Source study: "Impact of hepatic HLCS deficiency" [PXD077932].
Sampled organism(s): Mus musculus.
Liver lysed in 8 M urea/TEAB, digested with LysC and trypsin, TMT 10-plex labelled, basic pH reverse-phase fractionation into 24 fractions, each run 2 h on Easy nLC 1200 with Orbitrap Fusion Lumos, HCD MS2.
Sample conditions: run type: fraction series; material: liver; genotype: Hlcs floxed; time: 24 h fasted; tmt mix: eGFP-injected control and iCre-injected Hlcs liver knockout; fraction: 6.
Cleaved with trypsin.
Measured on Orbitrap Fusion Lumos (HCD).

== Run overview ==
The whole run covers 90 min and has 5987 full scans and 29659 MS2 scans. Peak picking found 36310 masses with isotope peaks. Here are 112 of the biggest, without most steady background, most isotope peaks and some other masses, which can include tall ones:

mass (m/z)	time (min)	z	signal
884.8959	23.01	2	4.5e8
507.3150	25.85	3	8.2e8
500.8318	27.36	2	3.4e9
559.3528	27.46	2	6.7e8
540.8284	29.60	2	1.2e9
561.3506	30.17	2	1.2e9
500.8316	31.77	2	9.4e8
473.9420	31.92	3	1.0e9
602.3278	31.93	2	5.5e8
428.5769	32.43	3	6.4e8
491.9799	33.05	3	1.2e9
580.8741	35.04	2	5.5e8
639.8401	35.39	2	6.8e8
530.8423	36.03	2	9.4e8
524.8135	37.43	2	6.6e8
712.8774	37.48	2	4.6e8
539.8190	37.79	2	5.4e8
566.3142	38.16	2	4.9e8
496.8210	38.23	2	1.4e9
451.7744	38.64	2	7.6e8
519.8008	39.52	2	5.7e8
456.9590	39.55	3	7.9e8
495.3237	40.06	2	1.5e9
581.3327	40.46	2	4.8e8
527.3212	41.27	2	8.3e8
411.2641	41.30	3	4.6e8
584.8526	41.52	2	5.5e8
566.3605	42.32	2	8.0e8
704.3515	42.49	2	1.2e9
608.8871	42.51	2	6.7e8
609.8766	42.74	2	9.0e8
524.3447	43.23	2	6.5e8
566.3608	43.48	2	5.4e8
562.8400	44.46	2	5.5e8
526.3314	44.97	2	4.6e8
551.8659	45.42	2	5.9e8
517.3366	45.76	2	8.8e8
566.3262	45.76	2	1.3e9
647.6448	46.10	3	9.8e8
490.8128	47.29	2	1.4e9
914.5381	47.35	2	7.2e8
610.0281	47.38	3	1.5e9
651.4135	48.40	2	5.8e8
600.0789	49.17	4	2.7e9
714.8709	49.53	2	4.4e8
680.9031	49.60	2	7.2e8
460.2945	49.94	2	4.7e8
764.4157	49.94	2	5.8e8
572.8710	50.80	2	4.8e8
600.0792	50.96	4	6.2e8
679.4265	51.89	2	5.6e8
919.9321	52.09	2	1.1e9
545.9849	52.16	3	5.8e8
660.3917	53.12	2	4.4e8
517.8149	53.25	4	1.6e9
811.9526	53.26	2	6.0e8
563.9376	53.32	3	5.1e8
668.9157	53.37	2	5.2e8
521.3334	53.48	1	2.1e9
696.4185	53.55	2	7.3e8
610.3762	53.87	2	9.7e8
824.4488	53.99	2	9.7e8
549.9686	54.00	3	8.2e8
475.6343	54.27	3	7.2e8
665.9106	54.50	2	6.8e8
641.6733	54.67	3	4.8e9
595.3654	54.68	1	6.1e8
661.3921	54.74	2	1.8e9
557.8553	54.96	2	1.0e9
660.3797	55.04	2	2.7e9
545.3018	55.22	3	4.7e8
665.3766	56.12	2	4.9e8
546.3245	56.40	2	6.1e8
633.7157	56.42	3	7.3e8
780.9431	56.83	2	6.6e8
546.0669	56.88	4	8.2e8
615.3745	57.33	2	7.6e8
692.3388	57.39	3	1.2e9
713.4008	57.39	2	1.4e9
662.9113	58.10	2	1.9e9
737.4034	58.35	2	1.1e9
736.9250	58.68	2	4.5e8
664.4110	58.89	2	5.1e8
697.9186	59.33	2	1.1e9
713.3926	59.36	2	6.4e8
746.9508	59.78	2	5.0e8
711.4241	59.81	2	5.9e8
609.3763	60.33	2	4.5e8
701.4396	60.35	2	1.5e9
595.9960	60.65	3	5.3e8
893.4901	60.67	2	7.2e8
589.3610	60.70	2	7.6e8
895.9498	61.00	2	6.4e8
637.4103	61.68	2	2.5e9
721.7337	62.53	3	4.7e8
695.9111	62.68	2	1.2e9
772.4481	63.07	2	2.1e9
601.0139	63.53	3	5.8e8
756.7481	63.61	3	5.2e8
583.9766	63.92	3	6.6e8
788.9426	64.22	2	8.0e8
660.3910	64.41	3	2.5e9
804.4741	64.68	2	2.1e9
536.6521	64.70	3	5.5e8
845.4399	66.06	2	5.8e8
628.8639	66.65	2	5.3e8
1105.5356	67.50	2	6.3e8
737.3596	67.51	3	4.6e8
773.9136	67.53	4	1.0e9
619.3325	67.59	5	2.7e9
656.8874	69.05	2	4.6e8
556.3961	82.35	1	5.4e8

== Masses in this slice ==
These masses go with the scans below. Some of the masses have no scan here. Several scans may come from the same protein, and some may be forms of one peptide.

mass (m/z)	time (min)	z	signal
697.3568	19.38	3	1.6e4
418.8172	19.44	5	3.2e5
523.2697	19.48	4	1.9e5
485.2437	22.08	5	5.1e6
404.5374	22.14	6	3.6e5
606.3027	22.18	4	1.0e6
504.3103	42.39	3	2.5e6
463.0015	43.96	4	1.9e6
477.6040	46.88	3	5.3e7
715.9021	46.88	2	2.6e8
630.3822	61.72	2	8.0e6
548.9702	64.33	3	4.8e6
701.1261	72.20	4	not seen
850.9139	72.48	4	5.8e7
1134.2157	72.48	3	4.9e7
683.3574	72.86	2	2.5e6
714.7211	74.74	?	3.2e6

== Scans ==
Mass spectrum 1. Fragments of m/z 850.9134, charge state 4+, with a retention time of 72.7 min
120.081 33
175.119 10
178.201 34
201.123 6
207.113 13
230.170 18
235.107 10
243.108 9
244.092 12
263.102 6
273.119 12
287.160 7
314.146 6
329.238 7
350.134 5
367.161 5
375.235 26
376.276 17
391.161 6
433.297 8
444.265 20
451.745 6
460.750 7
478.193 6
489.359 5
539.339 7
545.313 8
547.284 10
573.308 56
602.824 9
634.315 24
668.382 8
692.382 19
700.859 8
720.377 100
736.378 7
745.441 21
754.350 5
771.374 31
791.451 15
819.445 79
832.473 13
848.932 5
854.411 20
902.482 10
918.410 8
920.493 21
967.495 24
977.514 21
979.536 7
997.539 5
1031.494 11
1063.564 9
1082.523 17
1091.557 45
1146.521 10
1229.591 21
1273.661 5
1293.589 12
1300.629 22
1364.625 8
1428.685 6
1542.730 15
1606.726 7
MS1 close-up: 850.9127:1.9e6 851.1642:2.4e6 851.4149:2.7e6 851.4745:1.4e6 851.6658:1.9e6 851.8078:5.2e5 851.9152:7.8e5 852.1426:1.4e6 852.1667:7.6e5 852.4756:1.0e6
Ions assigned: 120.081 [immonium F]; 175.119 [y1]; 201.123 [VT internal]; 207.113 [SF-28 internal]; 230.170 [tag ion]; 235.107 [SF internal]; 243.108 [NQ internal]; 244.092 [DQ internal]; 263.102 [FD internal]; 273.119 [TGN internal]; 314.146 [NQA internal]; 329.238 [b1]; 350.134 [SFD internal]; 375.235 [y3]; 391.161 [FDQ internal]; 444.265 [b2]; 478.193 [SFDQ internal]; 545.313 [a3]; 547.284 [y5]; 573.308 [b3]; 634.315 [y6]; 692.382 [a4]; 720.377 [b4]; 754.350 [y7-17]; 771.374 [y7]; 791.451 [a5]; 819.445 [b5]; 854.411 [y8-64]; 902.482 [b6-18]; 918.410 [y8]; 920.493 [b6]; 967.495 [y9-64]; 977.514 [b7]; 1031.494 [y9]; 1063.564 [a8]; 1082.523 [y10-64]; 1091.557 [b8]; 1146.521 [y10]; 1229.591 [y11-64]; 1273.661 [b10-18]; 1293.589 [y11]; 1300.629 [y12-64]; 1364.625 [y12]; 1428.685 [y13-64]; 1542.730 [y14-64]; 1606.726 [y14]
Putative peptide: (tmt)-VDEFVTGNLSFDQINQAFDLM(ox)HSGDSIR (99%)
Source protein: Alcohol dehydrogenase class-3 (Adh5, P28474)

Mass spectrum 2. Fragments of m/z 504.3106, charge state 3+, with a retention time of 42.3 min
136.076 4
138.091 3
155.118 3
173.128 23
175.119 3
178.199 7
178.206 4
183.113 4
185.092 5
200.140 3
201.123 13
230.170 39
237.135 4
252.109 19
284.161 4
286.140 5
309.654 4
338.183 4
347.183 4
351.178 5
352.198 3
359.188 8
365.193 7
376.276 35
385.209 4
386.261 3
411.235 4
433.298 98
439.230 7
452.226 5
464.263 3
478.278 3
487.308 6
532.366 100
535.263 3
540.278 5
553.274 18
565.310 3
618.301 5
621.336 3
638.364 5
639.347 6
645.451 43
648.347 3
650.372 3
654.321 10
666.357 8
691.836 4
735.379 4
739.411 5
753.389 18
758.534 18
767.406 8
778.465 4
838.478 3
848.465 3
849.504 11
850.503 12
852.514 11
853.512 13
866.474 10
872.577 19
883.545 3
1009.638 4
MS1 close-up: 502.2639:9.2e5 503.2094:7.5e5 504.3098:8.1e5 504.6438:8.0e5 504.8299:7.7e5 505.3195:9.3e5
Ions assigned: 173.128 [a2]; 183.113 [b2-18]; 201.123 [b2]; 230.170 [tag ion]; 237.135 [VH internal]; 252.109 [HN internal]; 284.161 [b3-18]; 338.183 [TVH internal]; 351.178 [VHN internal]; 365.193 [HNI internal]; 376.276 [y1]; 385.209 [b4-18]; 433.298 [y2]; 439.230 [TTVH internal]; 452.226 [TVHN internal]; 464.263 [VHNI internal]; 478.278 [HNII internal]; 532.366 [y3]; 621.336 [b6-18]; 639.347 [b6]; 645.451 [y4]; 735.379 [b7-18]; 753.389 [b7]; 758.534 [y5]; 838.478 [a8]; 848.465 [b8-18]; 866.474 [b8]; 872.577 [y6]; 1009.638 [y7]
Putative peptide: VTTTVHNIIVGK(tmt) (99%)
Source protein: Oxysterol-binding protein 1 (Osbp, Q3B7Z2)

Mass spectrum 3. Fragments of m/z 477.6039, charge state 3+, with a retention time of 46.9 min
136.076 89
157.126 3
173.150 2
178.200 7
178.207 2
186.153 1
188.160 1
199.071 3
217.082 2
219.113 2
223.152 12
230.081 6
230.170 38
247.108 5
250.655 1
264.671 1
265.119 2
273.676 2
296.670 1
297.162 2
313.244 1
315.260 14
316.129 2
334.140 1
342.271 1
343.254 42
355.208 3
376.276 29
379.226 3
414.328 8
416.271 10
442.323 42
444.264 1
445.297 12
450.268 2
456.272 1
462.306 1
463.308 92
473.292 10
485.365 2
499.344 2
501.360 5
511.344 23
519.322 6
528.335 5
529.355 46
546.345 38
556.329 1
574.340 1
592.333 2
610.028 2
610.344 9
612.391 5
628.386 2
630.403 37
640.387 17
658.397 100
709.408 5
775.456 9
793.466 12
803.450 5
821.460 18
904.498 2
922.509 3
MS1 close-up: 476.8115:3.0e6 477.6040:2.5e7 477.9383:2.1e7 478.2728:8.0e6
Ions assigned: 136.076 [immonium Y]; 199.071 [SE-18 internal]; 217.082 [SE internal]; 223.152 [y2-18^2]; 230.170 [tag ion]; 296.670 [y3-18^2]; 297.162 [y3-17^2]; 315.260 [a1]; 343.254 [b1]; 376.276 [y1]; 414.328 [a2]; 442.323 [b2]; 445.297 [y2-18]; 456.272 [parent-64^3]; 463.308 [y2]; 501.360 [a3]; 511.344 [b3-18]; 529.355 [b3]; 546.345 [y3-64]; 592.333 [y3-18]; 610.344 [y3]; 630.403 [a4]; 640.387 [b4-18]; 658.397 [b4]; 709.408 [y4-64]; 793.466 [a5]; 803.450 [b5-18]; 821.460 [b5]; 904.498 [b6-64]
Putative peptide: (tmt)-LVSEYM(ox)SK(tmt) (99%)
Source protein: Alcohol dehydrogenase class-3 (Adh5, P28474)

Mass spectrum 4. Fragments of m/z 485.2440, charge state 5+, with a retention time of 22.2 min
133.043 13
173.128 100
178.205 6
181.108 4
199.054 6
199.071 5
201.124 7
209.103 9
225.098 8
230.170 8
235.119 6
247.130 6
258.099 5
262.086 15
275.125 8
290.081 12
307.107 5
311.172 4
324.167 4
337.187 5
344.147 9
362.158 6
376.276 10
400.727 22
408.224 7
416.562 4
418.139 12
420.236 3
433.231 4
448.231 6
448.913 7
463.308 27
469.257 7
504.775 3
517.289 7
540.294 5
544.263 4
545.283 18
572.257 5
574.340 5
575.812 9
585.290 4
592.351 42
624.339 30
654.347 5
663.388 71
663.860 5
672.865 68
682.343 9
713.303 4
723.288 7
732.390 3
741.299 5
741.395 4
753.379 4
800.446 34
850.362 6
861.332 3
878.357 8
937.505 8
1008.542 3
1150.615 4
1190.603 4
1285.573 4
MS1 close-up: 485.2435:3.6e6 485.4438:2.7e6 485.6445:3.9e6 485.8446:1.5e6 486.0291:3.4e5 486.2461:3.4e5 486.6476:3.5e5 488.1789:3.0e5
Ions assigned: 133.043 [immonium C(cam)]; 173.128 [a2]; 181.108 [AH-28 internal]; 201.124 [b2]; 209.103 [AH internal]; 225.098 [SH internal]; 230.170 [tag ion]; 235.119 [HP internal]; 247.130 [HH-28 internal]; 262.086 [C(cam)E-28 internal]; 275.125 [HH internal]; 290.081 [C(cam)E internal]; 311.172 [PAAA internal]; 324.167 [VSH internal]; 337.187 [PPAA internal]; 344.147 [SHH-18 internal]; 362.158 [SHH internal]; 376.276 [y1]; 400.727 [y5^2]; 408.224 [PPAAA internal]; 416.562 [y10^3]; 418.139 [C(cam)EQ internal]; 448.231 [PAAAH internal]; 448.913 [y11^3]; 463.308 [y2]; 469.257 [y6^2]; 504.775 [y7^2]; 540.294 [y8^2]; 545.283 [PPAAAH internal]; 574.340 [y3-18]; 575.812 [y9^2]; 585.290 [PAAAHH internal]; 592.351 [y3]; 624.339 [y10^2]; 663.388 [y4]; 663.860 [y11-18^2]; 672.865 [y11^2]; 732.390 [y12-18^2]; 741.395 [y12^2]; 800.446 [y5]; 937.505 [y6]; 1008.542 [y7]; 1150.615 [y9]
Putative peptide: SIC(cam)EQVSHHPPAAAHHAESK(tmt) (99%)
Source protein: Oxysterol-binding protein 1 (Osbp, Q3B7Z2)

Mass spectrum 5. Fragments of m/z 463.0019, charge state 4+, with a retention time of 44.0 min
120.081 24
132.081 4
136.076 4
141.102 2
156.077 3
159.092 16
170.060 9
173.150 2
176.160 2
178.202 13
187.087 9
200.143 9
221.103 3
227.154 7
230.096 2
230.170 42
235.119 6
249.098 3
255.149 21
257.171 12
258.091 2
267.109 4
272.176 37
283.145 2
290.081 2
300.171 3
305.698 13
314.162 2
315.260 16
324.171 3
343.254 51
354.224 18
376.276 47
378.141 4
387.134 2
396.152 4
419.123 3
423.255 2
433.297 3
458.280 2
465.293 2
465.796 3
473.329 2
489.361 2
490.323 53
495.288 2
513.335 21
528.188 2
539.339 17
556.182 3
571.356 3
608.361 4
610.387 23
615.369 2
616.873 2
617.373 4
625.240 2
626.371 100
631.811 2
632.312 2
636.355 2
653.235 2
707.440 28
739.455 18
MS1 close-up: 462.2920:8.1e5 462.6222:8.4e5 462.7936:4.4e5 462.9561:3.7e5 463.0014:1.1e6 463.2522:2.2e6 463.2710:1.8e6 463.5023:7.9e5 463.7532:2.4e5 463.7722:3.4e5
Ions assigned: 120.081 [immonium F]; 230.096 [PC(cam)-28 internal]; 230.170 [tag ion]; 235.119 [HP internal]; 249.098 [EH-18 internal]; 257.171 [y2^2]; 258.091 [PC(cam) internal]; 267.109 [EH internal]; 290.081 [C(cam)E internal]; 305.698 [y3^2]; 315.260 [a1]; 343.254 [b1]; 354.224 [y4^2]; 376.276 [y1]; 378.141 [EEH-18 internal]; 387.134 [PC(cam)E internal]; 396.152 [EEH internal]; 419.123 [C(cam)EE internal]; 490.323 [b2]; 513.335 [y2]; 556.182 [C(cam)EEH internal]; 610.387 [y3]; 631.811 [y8^2]; 632.312 [y8^2 isotope]; 653.235 [PC(cam)EEH internal]; 707.440 [y4]
Putative peptide: (tmt)-LFPC(cam)EEHPPHK(tmt) (99%)
Source protein: BAG family molecular chaperone regulator 5 (Bag5, Q8CI32)

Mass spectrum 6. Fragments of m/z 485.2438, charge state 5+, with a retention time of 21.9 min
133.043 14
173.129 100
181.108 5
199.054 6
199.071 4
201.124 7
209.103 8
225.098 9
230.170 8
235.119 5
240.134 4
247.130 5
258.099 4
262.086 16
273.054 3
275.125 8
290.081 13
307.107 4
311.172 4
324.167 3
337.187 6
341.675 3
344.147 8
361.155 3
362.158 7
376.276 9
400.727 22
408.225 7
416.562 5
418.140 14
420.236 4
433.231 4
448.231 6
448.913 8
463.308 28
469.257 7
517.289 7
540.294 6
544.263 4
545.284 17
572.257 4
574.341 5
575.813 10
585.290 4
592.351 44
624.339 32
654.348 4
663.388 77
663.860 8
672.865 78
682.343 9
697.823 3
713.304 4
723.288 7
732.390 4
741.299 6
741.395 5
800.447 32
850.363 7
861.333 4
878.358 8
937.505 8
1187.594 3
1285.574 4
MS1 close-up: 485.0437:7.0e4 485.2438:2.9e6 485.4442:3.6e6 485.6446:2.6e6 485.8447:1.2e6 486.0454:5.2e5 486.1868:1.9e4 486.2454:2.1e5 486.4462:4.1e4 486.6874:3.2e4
The same precursor as scan 4 and at about the same time. Recurring here: that scan's y6^2, y8^2, y9^2, y10^2, y10^3, y11^2, y11^3 and y12^2.
Ions assigned: 133.043 [immonium C(cam)]; 173.129 [a2]; 181.108 [AH-28 internal]; 201.124 [b2]; 209.103 [AH internal]; 225.098 [SH internal]; 230.170 [tag ion]; 235.119 [HP internal]; 240.134 [PAA internal]; 247.130 [HH-28 internal]; 262.086 [C(cam)E-28 internal]; 275.125 [HH internal]; 290.081 [C(cam)E internal]; 311.172 [PAAA internal]; 324.167 [VSH internal]; 337.187 [PPAA internal]; 344.147 [SHH-18 internal]; 361.155 [b3]; 362.158 [SHH internal]; 376.276 [y1]; 400.727 [y5^2]; 408.225 [PPAAA internal]; 416.562 [y10^3]; 418.140 [C(cam)EQ internal]; 448.231 [PAAAH internal]; 448.913 [y11^3]; 463.308 [y2]; 469.257 [y6^2]; 540.294 [y8^2]; 545.284 [PPAAAH internal]; 574.341 [y3-18]; 575.813 [y9^2]; 585.290 [PAAAHH internal]; 592.351 [y3]; 624.339 [y10^2]; 663.388 [y4]; 663.860 [y11-18^2]; 672.865 [y11^2]; 732.390 [y12-18^2]; 741.395 [y12^2]; 800.447 [y5]; 937.505 [y6]
Putative peptide: SIC(cam)EQVSHHPPAAAHHAESK(tmt) (99%)
Source protein: Oxysterol-binding protein 1 (Osbp, Q3B7Z2)

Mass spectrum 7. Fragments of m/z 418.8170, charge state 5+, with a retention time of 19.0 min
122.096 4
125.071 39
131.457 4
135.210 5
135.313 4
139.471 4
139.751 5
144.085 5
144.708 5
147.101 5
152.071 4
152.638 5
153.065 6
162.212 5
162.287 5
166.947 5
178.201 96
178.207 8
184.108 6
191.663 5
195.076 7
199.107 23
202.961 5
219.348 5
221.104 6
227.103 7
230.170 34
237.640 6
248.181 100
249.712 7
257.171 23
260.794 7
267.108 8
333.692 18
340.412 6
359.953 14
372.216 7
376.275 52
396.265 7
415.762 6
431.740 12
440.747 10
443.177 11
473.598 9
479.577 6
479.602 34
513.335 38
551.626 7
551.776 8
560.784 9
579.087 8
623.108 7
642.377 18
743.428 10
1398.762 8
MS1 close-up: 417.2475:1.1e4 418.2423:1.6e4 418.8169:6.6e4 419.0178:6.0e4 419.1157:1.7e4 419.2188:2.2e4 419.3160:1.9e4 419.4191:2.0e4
Ions assigned: 230.170 [tag ion]; 257.171 [y2^2]; 372.216 [y4^2]; 376.275 [y1]; 431.740 [y5-18^2]; 440.747 [y5^2]; 443.177 [PETD internal]; 513.335 [y2]; 642.377 [y3]; 743.428 [y4]
Putative peptide: (tmt)-NPPETDPTEHTEHK(tmt) (90%)
Source protein: Carboxylesterase 1C (Ces1c, P23953)

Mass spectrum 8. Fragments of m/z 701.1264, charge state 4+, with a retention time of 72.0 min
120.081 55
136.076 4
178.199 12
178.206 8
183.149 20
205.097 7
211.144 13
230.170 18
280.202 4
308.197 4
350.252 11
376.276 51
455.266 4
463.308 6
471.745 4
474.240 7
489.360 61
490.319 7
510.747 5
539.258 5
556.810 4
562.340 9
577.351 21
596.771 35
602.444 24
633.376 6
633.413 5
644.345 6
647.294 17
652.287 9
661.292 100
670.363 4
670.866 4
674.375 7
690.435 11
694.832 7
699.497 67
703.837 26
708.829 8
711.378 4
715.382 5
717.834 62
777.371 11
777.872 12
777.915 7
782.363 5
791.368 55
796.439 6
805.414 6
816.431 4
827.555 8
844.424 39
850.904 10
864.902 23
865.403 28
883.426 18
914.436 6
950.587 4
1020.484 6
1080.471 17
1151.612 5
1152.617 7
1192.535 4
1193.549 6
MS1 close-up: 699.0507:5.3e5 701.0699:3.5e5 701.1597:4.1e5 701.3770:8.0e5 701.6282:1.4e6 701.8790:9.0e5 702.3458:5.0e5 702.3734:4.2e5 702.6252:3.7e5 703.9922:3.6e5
Ions assigned: 120.081 [immonium F]; 183.149 [PL-28 internal]; 205.097 [FG internal]; 211.144 [PL internal]; 230.170 [tag ion]; 350.252 [y4^2]; 376.276 [y1]; 489.360 [y2]; 510.747 [b9^2]; 539.258 [b10^2]; 596.771 [b11^2]; 602.444 [y3]; 652.287 [b12-18^2]; 661.292 [b12^2]; 699.497 [y4]; 708.829 [b13-18^2]; 711.378 [b6]; 717.834 [b13^2]; 782.363 [b14-18^2]; 791.368 [b14^2]; 827.555 [y6]; 864.902 [b15^2]; 865.403 [b15^2 isotope]; 883.426 [b8]; 914.436 [b16^2]; 1020.484 [b9]; 1151.612 [y19-17^2]; 1192.535 [b11]
Putative peptide: RPQTVEGDHGDEIFFVFGAPLLK(tmt) (99%)
Source protein: Carboxylesterase 1C (Ces1c, P23953)

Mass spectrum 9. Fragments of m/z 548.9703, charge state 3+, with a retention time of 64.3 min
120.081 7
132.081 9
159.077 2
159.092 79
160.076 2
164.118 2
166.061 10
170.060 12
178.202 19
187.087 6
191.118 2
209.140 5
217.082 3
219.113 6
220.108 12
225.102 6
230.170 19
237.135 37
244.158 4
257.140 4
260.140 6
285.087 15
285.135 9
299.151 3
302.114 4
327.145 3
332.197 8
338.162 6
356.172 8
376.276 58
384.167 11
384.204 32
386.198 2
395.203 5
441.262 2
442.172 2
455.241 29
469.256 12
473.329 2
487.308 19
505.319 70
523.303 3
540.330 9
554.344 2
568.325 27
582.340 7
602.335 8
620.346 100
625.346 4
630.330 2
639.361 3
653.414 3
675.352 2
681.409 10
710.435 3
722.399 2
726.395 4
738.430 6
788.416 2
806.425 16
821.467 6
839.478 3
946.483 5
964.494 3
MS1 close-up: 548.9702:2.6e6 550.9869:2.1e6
Ions assigned: 120.081 [immonium F]; 159.077 [GT internal]; 159.092 [immonium W]; 191.118 [FA-28 internal]; 209.140 [a2]; 219.113 [FA internal]; 230.170 [tag ion]; 237.135 [b2]; 244.158 [y2-18^2]; 257.140 [HF-28 internal]; 285.135 [HF internal]; 302.114 [WD internal]; 332.197 [FAL internal]; 356.172 [HFA internal]; 376.276 [y1]; 384.204 [b3]; 395.203 [y4-17^2]; 455.241 [b4]; 469.256 [HFAL internal]; 487.308 [y2-18]; 505.319 [y2]; 540.330 [a5]; 568.325 [b5]; 602.335 [y3-18]; 620.346 [y3]; 653.414 [a6]; 681.409 [b6]; 710.435 [a7]; 738.430 [b7]; 788.416 [y4-18]; 806.425 [y4]; 821.467 [b8-18]; 839.478 [b8]; 946.483 [y6-18]; 964.494 [y6]
Putative peptide: VHFALLGTWDEK(tmt) (99%)
Source protein: Oxysterol-binding protein 1 (Osbp, Q3B7Z2)

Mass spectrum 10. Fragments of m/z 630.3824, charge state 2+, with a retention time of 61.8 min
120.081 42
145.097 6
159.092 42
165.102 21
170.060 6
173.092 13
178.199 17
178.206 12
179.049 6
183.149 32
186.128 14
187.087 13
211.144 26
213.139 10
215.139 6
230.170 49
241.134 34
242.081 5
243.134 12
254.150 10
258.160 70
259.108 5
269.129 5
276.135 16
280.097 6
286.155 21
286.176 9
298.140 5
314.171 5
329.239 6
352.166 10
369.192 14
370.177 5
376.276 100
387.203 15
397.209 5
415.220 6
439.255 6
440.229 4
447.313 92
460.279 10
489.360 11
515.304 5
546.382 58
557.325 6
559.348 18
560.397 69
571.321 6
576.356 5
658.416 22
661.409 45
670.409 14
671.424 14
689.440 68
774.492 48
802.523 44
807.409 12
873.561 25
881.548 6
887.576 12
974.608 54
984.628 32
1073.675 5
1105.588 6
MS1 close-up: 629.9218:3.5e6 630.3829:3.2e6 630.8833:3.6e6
Ions assigned: 145.097 [TA-28 internal]; 159.092 [immonium W]; 173.092 [TA internal]; 215.139 [LE-28 internal]; 230.170 [tag ion]; 243.134 [LE internal]; 258.160 [a2]; 286.155 [b2]; 286.176 [TAL internal]; 314.171 [ALE internal]; 369.192 [b3-18]; 376.276 [y1]; 387.203 [b3]; 415.220 [TALE internal]; 440.229 [b4-18]; 447.313 [y2]; 560.397 [y3]; 571.321 [b5]; 671.424 [y4-18]; 689.440 [y4]; 802.523 [y5]; 873.561 [y6]; 974.608 [y7]; 1073.675 [y8]
Putative peptide: WVTALELAK(tmt) (99%)
Source protein: Oxysterol-binding protein 1 (Osbp, Q3B7Z2)

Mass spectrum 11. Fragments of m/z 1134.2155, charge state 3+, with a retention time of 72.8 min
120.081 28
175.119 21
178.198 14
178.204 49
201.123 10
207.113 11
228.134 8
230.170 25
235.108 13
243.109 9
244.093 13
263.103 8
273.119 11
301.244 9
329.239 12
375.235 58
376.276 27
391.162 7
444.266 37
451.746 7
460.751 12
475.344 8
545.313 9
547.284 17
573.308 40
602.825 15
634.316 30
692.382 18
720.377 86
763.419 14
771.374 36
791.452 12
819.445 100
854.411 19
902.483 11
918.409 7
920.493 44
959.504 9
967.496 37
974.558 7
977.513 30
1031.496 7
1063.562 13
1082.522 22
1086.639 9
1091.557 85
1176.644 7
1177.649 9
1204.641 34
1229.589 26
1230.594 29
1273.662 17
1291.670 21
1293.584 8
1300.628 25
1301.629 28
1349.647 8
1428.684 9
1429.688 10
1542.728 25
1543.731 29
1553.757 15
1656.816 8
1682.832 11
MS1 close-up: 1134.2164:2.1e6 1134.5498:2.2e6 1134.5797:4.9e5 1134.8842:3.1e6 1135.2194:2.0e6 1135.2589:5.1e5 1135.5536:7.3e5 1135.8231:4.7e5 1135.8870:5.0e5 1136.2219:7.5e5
The same neutral mass as scan 1, in a different charge state and at about the same time. Recurring here: that scan's y1, y3, y5, y6, y7, y8, y9 and y11.
Ions assigned: 120.081 [immonium F]; 175.119 [y1]; 201.123 [VT internal]; 207.113 [SF-28 internal]; 228.134 [NL internal]; 230.170 [tag ion]; 235.108 [SF internal]; 243.109 [NQ internal]; 244.093 [DQ internal]; 263.103 [FD internal]; 273.119 [TGN internal]; 301.244 [a1]; 329.239 [b1]; 375.235 [y3]; 391.162 [FDQ internal]; 444.266 [b2]; 545.313 [a3]; 547.284 [y5]; 573.308 [b3]; 634.316 [y6]; 692.382 [a4]; 720.377 [b4]; 771.374 [y7]; 791.452 [a5]; 819.445 [b5]; 854.411 [y8-64]; 902.483 [b6-18]; 918.409 [y8]; 920.493 [b6]; 959.504 [b7-18]; 967.496 [y9-64]; 977.513 [b7]; 1031.496 [y9]; 1063.562 [a8]; 1082.522 [y10-64]; 1091.557 [b8]; 1176.644 [a9]; 1177.649 [a9 isotope]; 1204.641 [b9]; 1229.589 [y11-64]; 1230.594 [y11-64 isotope]; 1273.662 [b10-18]; 1291.670 [b10]; 1293.584 [y11]; 1300.628 [y12-64]; 1301.629 [y12-64 isotope]; 1428.684 [y13-64]; 1429.688 [y13-64 isotope]; 1542.728 [y14-64]; 1543.731 [y14-64 isotope]; 1553.757 [b12]
Putative peptide: (tmt)-VDEFVTGNLSFDQINQAFDLM(ox)HSGDSIR (99%)
Source protein: Alcohol dehydrogenase class-3 (Adh5, P28474)

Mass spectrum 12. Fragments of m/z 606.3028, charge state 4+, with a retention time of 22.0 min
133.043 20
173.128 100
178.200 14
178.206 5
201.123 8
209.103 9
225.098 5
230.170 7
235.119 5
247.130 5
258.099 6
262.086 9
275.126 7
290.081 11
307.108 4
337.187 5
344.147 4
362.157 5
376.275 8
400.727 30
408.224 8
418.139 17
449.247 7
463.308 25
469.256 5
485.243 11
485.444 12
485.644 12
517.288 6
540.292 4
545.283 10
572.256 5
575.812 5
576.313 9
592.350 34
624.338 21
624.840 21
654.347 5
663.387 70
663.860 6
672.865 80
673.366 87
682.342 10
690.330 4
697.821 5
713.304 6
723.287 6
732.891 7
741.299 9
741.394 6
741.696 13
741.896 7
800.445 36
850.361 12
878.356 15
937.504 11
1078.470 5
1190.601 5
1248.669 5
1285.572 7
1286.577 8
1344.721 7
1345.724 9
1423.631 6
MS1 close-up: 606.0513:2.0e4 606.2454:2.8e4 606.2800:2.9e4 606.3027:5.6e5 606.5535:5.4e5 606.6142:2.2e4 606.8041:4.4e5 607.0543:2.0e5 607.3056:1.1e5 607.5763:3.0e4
The same neutral mass as scan 6, at another charge and at about the same time. Shared peaks include scan 6's y5^2, y6, y6^2, y8^2, y9^2, y10^2, y11^2 and y12^2.
Ions assigned: 133.043 [immonium C(cam)]; 173.128 [a2]; 201.123 [b2]; 209.103 [AH internal]; 225.098 [SH internal]; 230.170 [tag ion]; 235.119 [HP internal]; 247.130 [HH-28 internal]; 262.086 [C(cam)E-28 internal]; 275.126 [HH internal]; 290.081 [C(cam)E internal]; 337.187 [PPAA internal]; 344.147 [SHH-18 internal]; 362.157 [SHH internal]; 376.275 [y1]; 400.727 [y5^2]; 408.224 [PPAAA internal]; 418.139 [C(cam)EQ internal]; 463.308 [y2]; 469.256 [y6^2]; 540.292 [y8^2]; 545.283 [PPAAAH internal]; 575.812 [y9^2]; 592.350 [y3]; 624.338 [y10^2]; 624.840 [y10^2 isotope]; 663.387 [y4]; 663.860 [y11-18^2]; 672.865 [y11^2]; 673.366 [y11^2 isotope]; 741.394 [y12^2]; 741.896 [y12^2 isotope]; 800.445 [y5]; 937.504 [y6]; 1078.470 [b9]; 1344.721 [y11]; 1345.724 [y11 isotope]
Putative peptide: SIC(cam)EQVSHHPPAAAHHAESK(tmt) (99%)
Source protein: Oxysterol-binding protein 1 (Osbp, Q3B7Z2)

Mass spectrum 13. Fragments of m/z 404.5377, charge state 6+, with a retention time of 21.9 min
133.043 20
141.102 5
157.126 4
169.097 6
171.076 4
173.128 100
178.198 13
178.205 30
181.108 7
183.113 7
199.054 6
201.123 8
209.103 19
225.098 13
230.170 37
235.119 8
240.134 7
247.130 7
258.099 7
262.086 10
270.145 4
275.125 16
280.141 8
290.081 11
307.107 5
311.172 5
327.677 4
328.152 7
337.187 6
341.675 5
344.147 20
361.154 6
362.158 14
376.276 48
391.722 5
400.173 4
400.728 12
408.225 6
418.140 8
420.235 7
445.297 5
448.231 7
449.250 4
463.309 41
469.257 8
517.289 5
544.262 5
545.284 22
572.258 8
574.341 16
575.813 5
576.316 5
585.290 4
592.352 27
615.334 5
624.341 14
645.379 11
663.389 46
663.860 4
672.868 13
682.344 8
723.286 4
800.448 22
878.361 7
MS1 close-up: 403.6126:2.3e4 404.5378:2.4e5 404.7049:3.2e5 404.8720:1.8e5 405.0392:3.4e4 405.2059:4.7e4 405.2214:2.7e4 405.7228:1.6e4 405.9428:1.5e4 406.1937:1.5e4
Same neutral mass as scan 6, at another charge and at about the same time. Shared peaks include that scan's y3, y4, y5, y5^2, y6^2, y9^2, y10^2 and y11^2.
Ions assigned: 133.043 [immonium C(cam)]; 141.102 [PA-28 internal]; 169.097 [PA internal]; 173.128 [a2]; 181.108 [AH-28 internal]; 183.113 [b2-18]; 201.123 [b2]; 209.103 [AH internal]; 225.098 [SH internal]; 230.170 [tag ion]; 235.119 [HP internal]; 240.134 [PAA internal]; 247.130 [HH-28 internal]; 262.086 [C(cam)E-28 internal]; 275.125 [HH internal]; 280.141 [AAH internal]; 290.081 [C(cam)E internal]; 311.172 [PAAA internal]; 337.187 [PPAA internal]; 344.147 [SHH-18 internal]; 361.154 [b3]; 362.158 [SHH internal]; 376.276 [y1]; 391.722 [y5-18^2]; 400.728 [y5^2]; 408.225 [PPAAA internal]; 418.140 [C(cam)EQ internal]; 445.297 [y2-18]; 448.231 [PAAAH internal]; 463.309 [y2]; 469.257 [y6^2]; 545.284 [PPAAAH internal]; 574.341 [y3-18]; 575.813 [y9^2]; 576.316 [y9^2 isotope]; 585.290 [PAAAHH internal]; 592.352 [y3]; 615.334 [y10-18^2]; 624.341 [y10^2]; 645.379 [y4-18]; 663.389 [y4]; 663.860 [y11-18^2]; 672.868 [y11^2]; 800.448 [y5]
Putative peptide: SIC(cam)EQVSHHPPAAAHHAESK(tmt) (99%)
Source protein: Oxysterol-binding protein 1 (Osbp, Q3B7Z2)

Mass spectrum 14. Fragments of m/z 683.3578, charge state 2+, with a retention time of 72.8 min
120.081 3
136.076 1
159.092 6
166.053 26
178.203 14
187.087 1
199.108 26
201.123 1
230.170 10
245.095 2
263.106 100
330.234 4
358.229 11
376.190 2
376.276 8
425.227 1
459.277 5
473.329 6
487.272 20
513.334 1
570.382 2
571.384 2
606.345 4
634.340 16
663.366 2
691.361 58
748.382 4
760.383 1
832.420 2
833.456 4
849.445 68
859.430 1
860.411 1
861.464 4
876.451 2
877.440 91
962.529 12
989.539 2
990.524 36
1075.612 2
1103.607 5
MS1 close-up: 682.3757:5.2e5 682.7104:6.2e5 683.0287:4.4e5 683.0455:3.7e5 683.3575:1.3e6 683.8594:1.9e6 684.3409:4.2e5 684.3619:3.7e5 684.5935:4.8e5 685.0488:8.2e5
Ions assigned: 120.081 [immonium F]; 159.092 [immonium W]; 166.053 [y1]; 199.108 [y2-64]; 230.170 [tag ion]; 245.095 [y2-18]; 263.106 [y2]; 330.234 [a1]; 358.229 [b1]; 376.190 [y3]; 459.277 [a2]; 487.272 [b2]; 606.345 [a3]; 634.340 [b3]; 663.366 [a4]; 691.361 [b4]; 849.445 [a5]; 859.430 [b5-18]; 860.411 [b5-17]; 877.440 [b5]; 962.529 [a6]; 990.524 [b6]; 1075.612 [a7]; 1103.607 [b7]
Putative peptide: (tmt)-QEFGWIIPM(ox) (99%)
Source protein: Carboxylesterase 1C (Ces1c, P23953)

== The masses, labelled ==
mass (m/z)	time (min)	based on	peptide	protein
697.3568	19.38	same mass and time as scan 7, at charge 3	(tmt)-NPPETDPTEHTEHK(tmt)	Ces1c
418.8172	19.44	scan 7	(tmt)-NPPETDPTEHTEHK(tmt)	Ces1c
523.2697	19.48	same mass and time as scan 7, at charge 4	(tmt)-NPPETDPTEHTEHK(tmt)	Ces1c
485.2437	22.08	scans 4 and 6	SIC(cam)EQVSHHPPAAAHHAESK(tmt)	Osbp
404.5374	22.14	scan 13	SIC(cam)EQVSHHPPAAAHHAESK(tmt)	Osbp
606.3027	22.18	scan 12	SIC(cam)EQVSHHPPAAAHHAESK(tmt)	Osbp
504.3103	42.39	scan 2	VTTTVHNIIVGK(tmt)	Osbp
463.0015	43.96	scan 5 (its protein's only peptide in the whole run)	(tmt)-LFPC(cam)EEHPPHK(tmt)	Bag5 (rests on one peptide)
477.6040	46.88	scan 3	(tmt)-LVSEYM(ox)SK(tmt)	Adh5
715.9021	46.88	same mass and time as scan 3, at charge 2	(tmt)-LVSEYM(ox)SK(tmt)	Adh5
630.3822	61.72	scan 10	WVTALELAK(tmt)	Osbp
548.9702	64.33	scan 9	VHFALLGTWDEK(tmt)	Osbp
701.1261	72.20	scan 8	RPQTVEGDHGDEIFFVFGAPLLK(tmt)	Ces1c
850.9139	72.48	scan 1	(tmt)-VDEFVTGNLSFDQINQAFDLM(ox)HSGDSIR	Adh5
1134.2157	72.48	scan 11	(tmt)-VDEFVTGNLSFDQINQAFDLM(ox)HSGDSIR	Adh5
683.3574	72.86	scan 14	(tmt)-QEFGWIIPM(ox)	Ces1c
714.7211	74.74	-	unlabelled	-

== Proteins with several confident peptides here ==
- Scans 1, 3 and 11: 2 peptides of Alcohol dehydrogenase class-3 (Adh5, P28474). These scans cover residues 331-338 and 342-369 of its 374 residues.
- Scans 2, 4, 6, 9, 10, 12 and 13: 4 peptides of Oxysterol-binding protein 1 (Osbp, Q3B7Z2). These scans cover residues 170-178, 513-532, 576-587 and 636-647 of its 805 residues.
- Scans 7, 8 and 14: 3 peptides of Carboxylesterase 1C (Ces1c, P23953). These scans cover residues 341-349, 447-469 and 541-554 of its 554 residues.